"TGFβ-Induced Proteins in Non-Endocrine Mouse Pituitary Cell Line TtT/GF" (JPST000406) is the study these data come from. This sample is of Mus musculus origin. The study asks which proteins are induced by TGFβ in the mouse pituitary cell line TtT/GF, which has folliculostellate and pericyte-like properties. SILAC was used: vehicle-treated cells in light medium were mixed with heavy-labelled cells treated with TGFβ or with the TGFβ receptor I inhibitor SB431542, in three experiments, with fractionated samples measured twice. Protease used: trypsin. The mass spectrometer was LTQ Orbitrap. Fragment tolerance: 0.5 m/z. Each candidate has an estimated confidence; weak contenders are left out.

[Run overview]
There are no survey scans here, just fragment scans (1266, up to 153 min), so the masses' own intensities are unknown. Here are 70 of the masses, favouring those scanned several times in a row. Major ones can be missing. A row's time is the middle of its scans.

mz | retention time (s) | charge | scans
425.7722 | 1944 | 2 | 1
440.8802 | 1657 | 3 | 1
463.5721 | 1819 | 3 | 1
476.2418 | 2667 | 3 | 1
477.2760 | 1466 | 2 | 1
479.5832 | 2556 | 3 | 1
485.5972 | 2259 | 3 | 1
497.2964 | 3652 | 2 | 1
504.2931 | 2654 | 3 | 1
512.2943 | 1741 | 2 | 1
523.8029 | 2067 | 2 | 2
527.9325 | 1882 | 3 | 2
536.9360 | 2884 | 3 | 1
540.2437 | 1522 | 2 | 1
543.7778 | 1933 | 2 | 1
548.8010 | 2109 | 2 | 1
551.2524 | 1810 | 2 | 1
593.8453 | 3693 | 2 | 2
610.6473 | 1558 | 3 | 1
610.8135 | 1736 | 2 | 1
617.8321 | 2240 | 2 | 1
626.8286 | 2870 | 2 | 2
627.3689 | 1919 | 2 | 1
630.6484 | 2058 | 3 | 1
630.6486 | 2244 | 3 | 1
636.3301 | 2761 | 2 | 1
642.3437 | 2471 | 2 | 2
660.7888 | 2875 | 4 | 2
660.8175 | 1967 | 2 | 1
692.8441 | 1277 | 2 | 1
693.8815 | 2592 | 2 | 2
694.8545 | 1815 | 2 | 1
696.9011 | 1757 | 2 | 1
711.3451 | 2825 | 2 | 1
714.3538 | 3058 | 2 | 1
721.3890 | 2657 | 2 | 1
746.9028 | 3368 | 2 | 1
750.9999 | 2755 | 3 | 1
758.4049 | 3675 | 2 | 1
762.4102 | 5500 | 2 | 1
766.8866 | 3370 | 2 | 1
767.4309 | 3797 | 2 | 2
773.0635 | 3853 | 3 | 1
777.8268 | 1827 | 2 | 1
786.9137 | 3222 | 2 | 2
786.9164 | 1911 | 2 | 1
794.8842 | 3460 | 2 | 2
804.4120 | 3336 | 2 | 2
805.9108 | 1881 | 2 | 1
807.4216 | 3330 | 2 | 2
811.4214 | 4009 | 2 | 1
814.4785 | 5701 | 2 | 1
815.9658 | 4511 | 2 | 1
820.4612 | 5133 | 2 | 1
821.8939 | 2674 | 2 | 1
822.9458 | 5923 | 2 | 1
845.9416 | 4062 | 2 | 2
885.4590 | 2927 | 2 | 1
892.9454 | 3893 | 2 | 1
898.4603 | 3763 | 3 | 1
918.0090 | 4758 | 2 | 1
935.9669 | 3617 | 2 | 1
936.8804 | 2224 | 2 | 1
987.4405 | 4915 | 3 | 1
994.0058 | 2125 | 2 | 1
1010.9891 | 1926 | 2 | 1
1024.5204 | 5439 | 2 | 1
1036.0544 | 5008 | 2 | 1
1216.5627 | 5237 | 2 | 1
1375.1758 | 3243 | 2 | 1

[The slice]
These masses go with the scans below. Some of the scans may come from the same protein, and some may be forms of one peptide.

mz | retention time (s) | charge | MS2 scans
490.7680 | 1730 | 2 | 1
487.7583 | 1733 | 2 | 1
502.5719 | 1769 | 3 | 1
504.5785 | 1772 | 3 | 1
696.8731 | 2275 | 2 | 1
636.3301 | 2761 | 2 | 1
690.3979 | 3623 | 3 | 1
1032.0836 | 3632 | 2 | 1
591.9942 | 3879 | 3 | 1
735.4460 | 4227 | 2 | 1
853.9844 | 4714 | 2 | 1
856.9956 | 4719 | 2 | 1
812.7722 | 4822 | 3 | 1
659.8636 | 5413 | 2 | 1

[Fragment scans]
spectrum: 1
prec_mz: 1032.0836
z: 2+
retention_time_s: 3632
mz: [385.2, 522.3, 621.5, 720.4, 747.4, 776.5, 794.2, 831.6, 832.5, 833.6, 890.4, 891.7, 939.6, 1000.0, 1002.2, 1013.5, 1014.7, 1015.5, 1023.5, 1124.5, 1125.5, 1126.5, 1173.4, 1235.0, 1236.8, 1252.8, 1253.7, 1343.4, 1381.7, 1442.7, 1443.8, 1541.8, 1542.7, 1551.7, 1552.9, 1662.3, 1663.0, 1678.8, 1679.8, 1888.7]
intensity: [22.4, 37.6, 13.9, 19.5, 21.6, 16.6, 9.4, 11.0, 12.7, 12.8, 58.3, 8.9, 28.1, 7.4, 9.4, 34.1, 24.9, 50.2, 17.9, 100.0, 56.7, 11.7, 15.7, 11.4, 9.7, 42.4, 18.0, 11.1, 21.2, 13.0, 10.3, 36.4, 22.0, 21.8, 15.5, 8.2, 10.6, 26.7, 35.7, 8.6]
Peaks accounted for:
ion	m/z
y3 +PLR	385.2
y4 +H	522.3
y5 +V	621.5
y6 +V	720.4
y7 +L	833.6
y8 +G	890.4
y10 +PH	1124.5
y11 +Q	1252.8
y12 +E	1381.7
y14 +GL	1551.7
y14²⁺	776.5
y15 +Q	1679.8
b11	1173.4
b13 +GL	1343.4
b14 +V	1442.7
b15 +V	1541.8
b16 +H	1678.8
y15-NH3	1663.0
b8-NH3	794.2
y17²⁺ or b9	939.6
y10 isotope	1125.5
y11 isotope	1253.7
b14 isotope	1443.8
b15 isotope	1542.7
y14 isotope	1552.9
Proposed peptide: NAVVQGLEQPHGLVVHPLR, probability 99%
Source protein: Prolow-density lipoprotein receptor-related protein 1 (Lrp1, Q91ZX7)

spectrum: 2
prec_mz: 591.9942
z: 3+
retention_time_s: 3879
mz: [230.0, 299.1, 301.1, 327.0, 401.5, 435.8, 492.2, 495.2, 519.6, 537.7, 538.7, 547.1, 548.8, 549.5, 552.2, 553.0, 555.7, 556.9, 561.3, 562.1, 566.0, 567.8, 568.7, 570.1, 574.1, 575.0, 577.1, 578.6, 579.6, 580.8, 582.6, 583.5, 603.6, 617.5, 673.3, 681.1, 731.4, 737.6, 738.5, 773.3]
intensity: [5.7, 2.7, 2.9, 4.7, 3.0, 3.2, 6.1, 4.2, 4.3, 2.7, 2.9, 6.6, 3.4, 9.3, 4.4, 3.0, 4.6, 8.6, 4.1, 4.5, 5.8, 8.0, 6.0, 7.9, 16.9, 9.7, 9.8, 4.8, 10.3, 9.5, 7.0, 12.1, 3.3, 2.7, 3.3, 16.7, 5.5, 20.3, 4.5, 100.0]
Peaks accounted for:
ion	m/z
y5	617.5
y11²⁺	681.1
y12²⁺ +I	737.6
y13²⁺ +A	773.3
b2 +TQ	230.0
b3 +A	301.1
b6 +IVC(cam)	673.3
b10²⁺	579.6
Proposed peptide: TQAIVC(cam)QQLDLTHLK(+6), probability 70%; alternatively something unlisted, probability 30%
Source protein: ATP-binding cassette sub-family E member 1 (Abce1, P61222), if the peptide is right

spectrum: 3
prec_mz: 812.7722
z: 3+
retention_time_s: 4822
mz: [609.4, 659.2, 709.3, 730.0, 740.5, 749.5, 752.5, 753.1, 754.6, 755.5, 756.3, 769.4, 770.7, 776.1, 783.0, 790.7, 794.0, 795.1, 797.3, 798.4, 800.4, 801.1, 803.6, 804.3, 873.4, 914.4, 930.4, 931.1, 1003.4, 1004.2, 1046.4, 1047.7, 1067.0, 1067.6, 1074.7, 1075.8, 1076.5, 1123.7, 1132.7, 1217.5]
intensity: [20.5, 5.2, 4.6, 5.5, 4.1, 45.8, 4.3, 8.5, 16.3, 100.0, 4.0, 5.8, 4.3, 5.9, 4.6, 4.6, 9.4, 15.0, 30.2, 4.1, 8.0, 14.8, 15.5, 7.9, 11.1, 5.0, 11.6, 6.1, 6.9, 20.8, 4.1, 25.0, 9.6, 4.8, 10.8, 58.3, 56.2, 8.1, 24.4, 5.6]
Peaks accounted for:
ion	m/z
y7	755.5
y11	1217.5
y11²⁺	609.4
y13²⁺ +TV	709.3
y14²⁺ +S	753.1
y17²⁺ +GAL	873.4
y18²⁺ +N	930.4
y19²⁺ +F	1004.2
y20²⁺ +S	1047.7
y21²⁺ +G	1075.8
y22²⁺ +I	1132.7
y22-H2O²⁺	1123.7
b10-H2O	914.4
y7 isotope	756.3
Proposed peptide: TAIGSFNGALSTVPVHEMGTTVIK(+6), probability 90%
Source protein: Acetyl-CoA acetyltransferase, cytosolic (Acat2, Q8CAY6)

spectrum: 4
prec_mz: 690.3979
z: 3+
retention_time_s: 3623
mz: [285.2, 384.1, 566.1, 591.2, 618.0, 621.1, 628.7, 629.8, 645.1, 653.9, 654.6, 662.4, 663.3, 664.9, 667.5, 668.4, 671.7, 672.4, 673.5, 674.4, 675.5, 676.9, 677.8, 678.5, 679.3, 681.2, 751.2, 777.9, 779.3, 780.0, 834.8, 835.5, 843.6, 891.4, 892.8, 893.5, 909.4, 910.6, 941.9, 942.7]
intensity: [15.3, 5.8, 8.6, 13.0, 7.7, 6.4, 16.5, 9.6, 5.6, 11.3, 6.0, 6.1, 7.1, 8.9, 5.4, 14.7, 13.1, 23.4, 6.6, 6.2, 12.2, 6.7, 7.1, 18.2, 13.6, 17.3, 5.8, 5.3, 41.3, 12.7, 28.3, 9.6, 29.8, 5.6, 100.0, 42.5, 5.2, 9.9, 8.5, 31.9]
Peaks accounted for:
ion	m/z
y10²⁺	566.1
y13²⁺ +LEQ	751.2
y14²⁺ +G	779.3
y15²⁺ +Q	843.6
y16²⁺ +V	892.8
y17²⁺ +V	942.7
b3 +NAV	285.2
b4 +V	384.1
b13²⁺	672.4
b13-H2O²⁺	663.3
Proposed peptide: NAVVQGLEQPHGLVVHPLR(+6), probability 90%
Source protein: Prolow-density lipoprotein receptor-related protein 1 (Lrp1, Q91ZX7)

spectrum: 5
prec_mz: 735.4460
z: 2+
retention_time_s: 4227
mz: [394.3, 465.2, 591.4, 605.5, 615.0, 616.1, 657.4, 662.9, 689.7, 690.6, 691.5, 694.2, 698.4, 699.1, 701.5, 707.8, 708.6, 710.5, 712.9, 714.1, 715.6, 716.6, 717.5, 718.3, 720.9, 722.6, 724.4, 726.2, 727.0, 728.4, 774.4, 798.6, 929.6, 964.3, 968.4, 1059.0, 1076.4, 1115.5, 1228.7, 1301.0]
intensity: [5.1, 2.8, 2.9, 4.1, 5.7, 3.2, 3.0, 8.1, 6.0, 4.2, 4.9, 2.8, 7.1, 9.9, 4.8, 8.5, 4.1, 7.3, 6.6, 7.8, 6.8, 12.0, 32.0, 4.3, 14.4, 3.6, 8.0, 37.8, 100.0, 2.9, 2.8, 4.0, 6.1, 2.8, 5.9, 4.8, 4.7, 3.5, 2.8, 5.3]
Peaks accounted for:
ion	m/z
y8	929.6
y10 +GE	1115.5
y11 +L	1228.7
y11²⁺	615.0
precursor-H2O²⁺	726.2
Proposed peptide: QLLGEHLTAILQK(+6), probability 45%; alternatively something unlisted, probability 55%
Source protein: Cullin-4A (Cul4a, Q3TCH7) (or a close relative), if the peptide is right

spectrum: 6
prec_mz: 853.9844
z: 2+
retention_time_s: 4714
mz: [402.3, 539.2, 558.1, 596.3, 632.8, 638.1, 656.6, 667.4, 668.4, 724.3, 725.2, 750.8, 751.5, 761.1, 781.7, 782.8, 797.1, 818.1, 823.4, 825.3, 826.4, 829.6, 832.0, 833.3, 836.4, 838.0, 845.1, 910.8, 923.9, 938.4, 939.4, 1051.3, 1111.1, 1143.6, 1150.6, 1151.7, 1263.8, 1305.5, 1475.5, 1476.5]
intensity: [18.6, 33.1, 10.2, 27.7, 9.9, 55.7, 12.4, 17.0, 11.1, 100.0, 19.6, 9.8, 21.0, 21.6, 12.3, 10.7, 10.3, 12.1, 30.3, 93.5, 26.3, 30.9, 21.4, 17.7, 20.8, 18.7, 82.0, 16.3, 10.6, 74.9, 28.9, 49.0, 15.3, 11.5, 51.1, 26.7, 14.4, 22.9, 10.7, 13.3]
Peaks accounted for:
ion	m/z
y4	402.3
y5 +H	539.2
y6 +G	596.3
y7 +A	667.4
y8 +G	724.3
y9 +T	825.3
y10 +I	938.4
y11 +L	1051.3
y12 +V	1150.6
y13 +I	1263.8
y13²⁺	632.8
y16²⁺ +AGE	761.1
b14	1305.5
b7-H2O	638.1
precursor-H2O²⁺	845.1
y8 isotope	725.2
y9 isotope	826.4
y10 isotope	939.4
y12 isotope	1151.7
Proposed peptide: SVAGEIVLITGAGHGIGR, probability 99%
Source protein: Estradiol 17-beta-dehydrogenase 11 (Hsd17b11, Q9EQ06)

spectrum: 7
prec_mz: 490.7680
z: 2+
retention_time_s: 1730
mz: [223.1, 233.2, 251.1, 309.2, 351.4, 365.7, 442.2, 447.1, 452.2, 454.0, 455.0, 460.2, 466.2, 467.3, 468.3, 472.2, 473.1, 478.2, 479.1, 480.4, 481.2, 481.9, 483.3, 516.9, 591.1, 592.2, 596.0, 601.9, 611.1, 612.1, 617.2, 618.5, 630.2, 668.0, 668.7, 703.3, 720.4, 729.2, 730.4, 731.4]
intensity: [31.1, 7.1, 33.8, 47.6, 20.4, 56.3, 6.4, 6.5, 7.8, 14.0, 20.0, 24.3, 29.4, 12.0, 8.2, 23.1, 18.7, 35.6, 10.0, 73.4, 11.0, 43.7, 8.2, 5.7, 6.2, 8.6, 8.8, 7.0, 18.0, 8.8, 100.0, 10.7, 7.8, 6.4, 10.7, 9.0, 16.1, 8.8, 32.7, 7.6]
Peaks accounted for:
ion	m/z
y3 +VAR(+6)	351.4
y4 +E	480.4
y5 +H	617.2
y5²⁺	309.2
y6 +I	730.4
y6²⁺	365.7
y7²⁺ +Y	447.1
b2 +SY	251.1
b5 +IHE	630.2
b6 +V	729.2
b2-H2O	233.2
b4-H2O	483.3
a2	223.1
precursor-H2O²⁺	481.9
y4 isotope	481.2
y6 isotope	731.4
Proposed peptide: SYIHEVAR(+6), probability 99%
Source protein: Unconventional myosin-Id (Myo1d, Q5SYD0)

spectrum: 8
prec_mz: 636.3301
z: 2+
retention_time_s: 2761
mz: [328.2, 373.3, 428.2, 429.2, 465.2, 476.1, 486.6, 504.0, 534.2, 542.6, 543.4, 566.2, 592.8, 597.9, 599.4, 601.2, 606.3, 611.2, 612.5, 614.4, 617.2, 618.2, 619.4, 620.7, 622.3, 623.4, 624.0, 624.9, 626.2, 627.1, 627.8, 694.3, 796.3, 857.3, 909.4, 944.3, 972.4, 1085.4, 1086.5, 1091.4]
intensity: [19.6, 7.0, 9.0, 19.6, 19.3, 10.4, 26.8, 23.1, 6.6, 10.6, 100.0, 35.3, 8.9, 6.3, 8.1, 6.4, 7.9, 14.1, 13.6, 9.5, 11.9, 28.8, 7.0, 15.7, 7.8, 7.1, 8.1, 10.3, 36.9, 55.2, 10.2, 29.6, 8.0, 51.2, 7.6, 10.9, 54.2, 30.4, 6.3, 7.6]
Peaks accounted for:
ion	m/z
y2 +FR(+6)	328.2
y3 +H	465.2
y4 +T	566.2
y5 +Q	694.3
y6 +Y	857.3
y6²⁺	429.2
y7 +D	972.4
y7²⁺	486.6
y8 +I	1085.4
y8²⁺	543.4
y9²⁺ +V	592.8
b8	944.3
b9 +F	1091.4
y8-H2O²⁺	534.2
precursor-H2O²⁺	627.1
y8 isotope	1086.5
Proposed peptide: SVIDYQTHFR(+6), probability 99%
Source protein: Transmembrane emp24 domain-containing protein 7 (Tmed7, D3YZZ5)

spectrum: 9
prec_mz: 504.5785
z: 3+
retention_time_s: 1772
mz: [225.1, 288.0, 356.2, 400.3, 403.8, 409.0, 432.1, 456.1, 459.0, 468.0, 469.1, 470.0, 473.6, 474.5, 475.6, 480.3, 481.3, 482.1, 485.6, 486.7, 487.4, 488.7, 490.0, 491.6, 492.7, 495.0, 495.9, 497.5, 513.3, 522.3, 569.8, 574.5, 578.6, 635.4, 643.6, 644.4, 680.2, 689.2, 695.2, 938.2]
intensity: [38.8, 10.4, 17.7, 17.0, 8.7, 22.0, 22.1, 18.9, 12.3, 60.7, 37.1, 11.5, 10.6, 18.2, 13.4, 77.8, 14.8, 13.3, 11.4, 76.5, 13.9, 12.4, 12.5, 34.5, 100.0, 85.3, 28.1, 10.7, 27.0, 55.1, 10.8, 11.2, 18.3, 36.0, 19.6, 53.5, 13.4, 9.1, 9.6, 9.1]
Peaks accounted for:
ion	m/z
y4	574.5
y7²⁺ +ENE	473.6
y8²⁺ +P	522.3
y9²⁺ +I	578.6
y10²⁺ +M	644.4
b2 +SH	225.1
b3 +M	356.2
b6 +IPE	695.2
b8 +NE	938.2
b11²⁺ +FHH	680.2
y6-H2O²⁺	400.3
Proposed peptide: SHMIPENEFHHK(+6), probability 99%
Source protein: THO complex subunit 2 (Thoc2, B1AZI6)

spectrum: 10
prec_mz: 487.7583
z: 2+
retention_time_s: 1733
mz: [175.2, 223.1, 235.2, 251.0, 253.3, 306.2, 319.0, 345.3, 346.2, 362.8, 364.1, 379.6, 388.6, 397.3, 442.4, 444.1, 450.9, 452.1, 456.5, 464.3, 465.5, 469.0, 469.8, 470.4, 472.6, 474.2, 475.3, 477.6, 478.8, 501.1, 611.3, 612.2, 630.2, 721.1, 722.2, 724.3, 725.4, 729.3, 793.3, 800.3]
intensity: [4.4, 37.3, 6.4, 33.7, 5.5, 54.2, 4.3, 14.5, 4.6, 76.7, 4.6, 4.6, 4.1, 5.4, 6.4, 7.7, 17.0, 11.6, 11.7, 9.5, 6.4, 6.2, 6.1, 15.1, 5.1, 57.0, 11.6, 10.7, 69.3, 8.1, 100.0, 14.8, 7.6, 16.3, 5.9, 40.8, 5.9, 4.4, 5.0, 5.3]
Against scan 7, this peptide measures about 6.02 Da lighter. Shared peaks include scan 7's b2, b5 and b6. Shifted by that mass, divided by the ion's charge: scan 7's y3 to 345.3, y4 to 474.2, y5 to 611.3, y5²⁺ to 306.2, y6 to 724.3.
Peaks accounted for:
ion	m/z
y3 +VAR	345.3
y4 +E	474.2
y5 +H	611.3
y5²⁺	306.2
y6 +I	724.3
y6²⁺	362.8
y7²⁺ +Y	444.1
b2 +SY	251.0
b3 +I	364.1
b4 +H	501.1
b5 +E	630.2
b6 +V	729.3
b7 +A	800.3
a2	223.1
precursor-H2O²⁺	478.8
y4 isotope	475.3
y6 isotope	725.4
Proposed peptide: SYIHEVAR, probability 99%
Source protein: Unconventional myosin-Id (Myo1d, Q5SYD0)

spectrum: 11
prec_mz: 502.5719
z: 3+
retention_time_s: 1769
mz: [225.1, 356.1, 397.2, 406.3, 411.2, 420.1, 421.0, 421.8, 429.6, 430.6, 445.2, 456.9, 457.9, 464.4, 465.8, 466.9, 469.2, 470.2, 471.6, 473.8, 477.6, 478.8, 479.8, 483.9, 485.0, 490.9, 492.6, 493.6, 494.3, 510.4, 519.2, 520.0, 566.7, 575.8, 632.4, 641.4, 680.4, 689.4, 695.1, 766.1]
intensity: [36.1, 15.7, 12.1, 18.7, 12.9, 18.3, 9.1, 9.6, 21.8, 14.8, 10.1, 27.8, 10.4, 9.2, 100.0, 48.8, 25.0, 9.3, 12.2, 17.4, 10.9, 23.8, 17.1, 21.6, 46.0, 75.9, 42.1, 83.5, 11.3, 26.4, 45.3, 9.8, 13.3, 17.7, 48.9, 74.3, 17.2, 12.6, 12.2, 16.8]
Against scan 9, this peptide measures about 6.02 Da lighter. The peaks in common include that scan's b2 and b3. Shifted by that mass, divided by the ion's charge: that scan's y8²⁺ to 519.2, y9²⁺ to 575.8, y10²⁺ to 641.4.
Peaks accounted for:
ion	m/z
y6²⁺	406.3
y8²⁺ +PE	519.2
y9²⁺ +I	575.8
y10²⁺ +M	641.4
y11³⁺ +H	473.8
b2 +SH	225.1
b3 +M	356.1
b4 +I	469.2
b11²⁺ or y5-NH3	680.4
b4 isotope	470.2
Proposed peptide: SHMIPENEFHHK, probability 99%
Source protein: THO complex subunit 2 (Thoc2, B1AZI6)

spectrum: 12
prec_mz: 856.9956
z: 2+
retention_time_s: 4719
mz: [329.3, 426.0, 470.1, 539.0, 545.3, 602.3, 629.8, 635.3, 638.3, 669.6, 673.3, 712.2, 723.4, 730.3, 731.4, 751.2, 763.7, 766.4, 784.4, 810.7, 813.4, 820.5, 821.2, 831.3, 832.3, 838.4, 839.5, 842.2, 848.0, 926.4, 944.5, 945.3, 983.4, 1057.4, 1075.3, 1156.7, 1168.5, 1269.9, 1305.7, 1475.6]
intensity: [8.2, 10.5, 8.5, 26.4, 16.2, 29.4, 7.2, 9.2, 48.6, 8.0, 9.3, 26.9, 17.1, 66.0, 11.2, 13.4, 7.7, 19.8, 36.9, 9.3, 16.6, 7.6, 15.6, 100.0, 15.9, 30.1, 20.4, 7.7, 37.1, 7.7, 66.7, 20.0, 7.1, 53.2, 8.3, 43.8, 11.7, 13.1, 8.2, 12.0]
Compared with scan 6, this peptide measures about 6.02 Da heavier. Recurring here: that scan's b14. Moved by the same mass: that scan's y5 to 545.3, y6 to 602.3, y7 to 673.3, y8 to 730.3, y9 to 831.3.
Peaks accounted for:
ion	m/z
y5	545.3
y6 +G	602.3
y7 +A	673.3
y8 +G	730.3
y9 +T	831.3
y10 +I	944.5
y11 +L	1057.4
y12 +V	1156.7
y13 +I	1269.9
y13²⁺	635.3
y16²⁺ +AGE	763.7
b10	983.4
b13 +GAG	1168.5
b14 +H	1305.7
b16 +GI	1475.6
y8-H2O	712.2
y10-H2O	926.4
b5-H2O	426.0
b6-H2O	539.0
b7-H2O	638.3
b8-H2O	751.2
y9-H2O or y17²⁺	813.4
precursor-H2O²⁺	848.0
y8 isotope	731.4
y9 isotope	832.3
y10 isotope	945.3
Proposed peptide: SVAGEIVLITGAGHGIGR(+6), probability 99%
Source protein: Estradiol 17-beta-dehydrogenase 11 (Hsd17b11, Q9EQ06)

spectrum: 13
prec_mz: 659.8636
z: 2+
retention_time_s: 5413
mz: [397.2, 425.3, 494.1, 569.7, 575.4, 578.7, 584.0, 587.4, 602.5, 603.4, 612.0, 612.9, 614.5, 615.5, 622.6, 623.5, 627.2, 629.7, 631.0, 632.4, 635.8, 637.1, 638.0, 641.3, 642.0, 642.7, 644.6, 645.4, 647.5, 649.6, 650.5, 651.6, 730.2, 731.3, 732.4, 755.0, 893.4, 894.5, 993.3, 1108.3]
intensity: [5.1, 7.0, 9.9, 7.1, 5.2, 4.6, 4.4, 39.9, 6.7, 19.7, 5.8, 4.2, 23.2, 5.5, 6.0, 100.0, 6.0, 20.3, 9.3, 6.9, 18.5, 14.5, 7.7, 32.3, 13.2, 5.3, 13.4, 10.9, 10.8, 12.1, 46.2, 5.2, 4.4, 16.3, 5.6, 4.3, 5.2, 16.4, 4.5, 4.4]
Peaks accounted for:
ion	m/z
y4	575.4
y6 +GV	731.3
y7 +Y	894.5
y10²⁺ +PDV	603.4
b4	425.3
a4	397.2
precursor-H2O²⁺	650.5
y6 isotope	732.4
Proposed peptide: LPDVYGVFQFK(+6), probability 99%
Source protein: Dolichyl-diphosphooligosaccharide--protein glycosyltransferase 48 kDa subunit (Ddost, O54734)

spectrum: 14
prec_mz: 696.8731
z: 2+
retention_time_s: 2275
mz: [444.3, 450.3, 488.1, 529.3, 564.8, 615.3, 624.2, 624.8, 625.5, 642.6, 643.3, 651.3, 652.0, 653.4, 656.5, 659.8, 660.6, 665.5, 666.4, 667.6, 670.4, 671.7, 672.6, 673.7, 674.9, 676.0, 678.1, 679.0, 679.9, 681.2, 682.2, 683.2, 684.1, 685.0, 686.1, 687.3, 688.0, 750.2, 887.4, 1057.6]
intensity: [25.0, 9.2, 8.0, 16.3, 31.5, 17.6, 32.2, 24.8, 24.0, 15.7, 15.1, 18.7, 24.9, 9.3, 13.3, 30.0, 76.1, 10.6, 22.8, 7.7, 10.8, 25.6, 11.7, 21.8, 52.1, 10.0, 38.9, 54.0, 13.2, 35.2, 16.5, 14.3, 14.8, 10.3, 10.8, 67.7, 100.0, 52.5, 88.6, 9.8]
Peaks accounted for:
ion	m/z
y4	450.3
y7 +GNE	750.2
y8 +H	887.4
y8²⁺	444.3
y10 +GI	1057.6
y10²⁺	529.3
y11²⁺ +A	564.8
b6	643.3
b5-H2O	488.1
y12²⁺ or a6	615.3
precursor-H2O²⁺	688.0
Proposed peptide: YTAGIHGNEVLGR(+6), probability 99%
Source protein: Adipocyte enhancer-binding protein 1 (Aebp1, Q640N1)

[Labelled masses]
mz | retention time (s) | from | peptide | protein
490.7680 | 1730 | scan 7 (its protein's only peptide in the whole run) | SYIHEVAR(+6) | Myo1d (rests on one peptide)
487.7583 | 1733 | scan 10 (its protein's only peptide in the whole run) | SYIHEVAR | Myo1d (rests on one peptide)
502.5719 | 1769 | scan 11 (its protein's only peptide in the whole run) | SHMIPENEFHHK | Thoc2 (rests on one peptide)
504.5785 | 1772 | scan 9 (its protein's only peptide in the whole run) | SHMIPENEFHHK(+6) | Thoc2 (rests on one peptide)
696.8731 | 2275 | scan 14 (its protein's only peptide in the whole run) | YTAGIHGNEVLGR(+6) | Aebp1 (rests on one peptide)
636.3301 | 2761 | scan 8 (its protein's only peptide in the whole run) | SVIDYQTHFR(+6) | Tmed7 (rests on one peptide)
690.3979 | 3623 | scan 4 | NAVVQGLEQPHGLVVHPLR(+6) | Lrp1
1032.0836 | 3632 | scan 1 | NAVVQGLEQPHGLVVHPLR | Lrp1
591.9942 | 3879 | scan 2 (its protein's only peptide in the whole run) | TQAIVC(cam)QQLDLTHLK(+6) (uncertain) | Abce1, if the peptide is right (rests on one peptide)
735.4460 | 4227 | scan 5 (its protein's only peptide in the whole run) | QLLGEHLTAILQK(+6) (only a guess) | Cul4a (or a close relative), if the peptide is right (rests on one peptide)
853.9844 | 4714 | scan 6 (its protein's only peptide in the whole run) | SVAGEIVLITGAGHGIGR | Hsd17b11 (rests on one peptide)
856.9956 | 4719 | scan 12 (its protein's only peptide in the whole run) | SVAGEIVLITGAGHGIGR(+6) | Hsd17b11 (rests on one peptide)
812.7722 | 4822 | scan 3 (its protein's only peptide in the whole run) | TAIGSFNGALSTVPVHEMGTTVIK(+6) | Acat2 (rests on one peptide)
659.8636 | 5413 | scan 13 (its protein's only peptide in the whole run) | LPDVYGVFQFK(+6) | Ddost (rests on one peptide)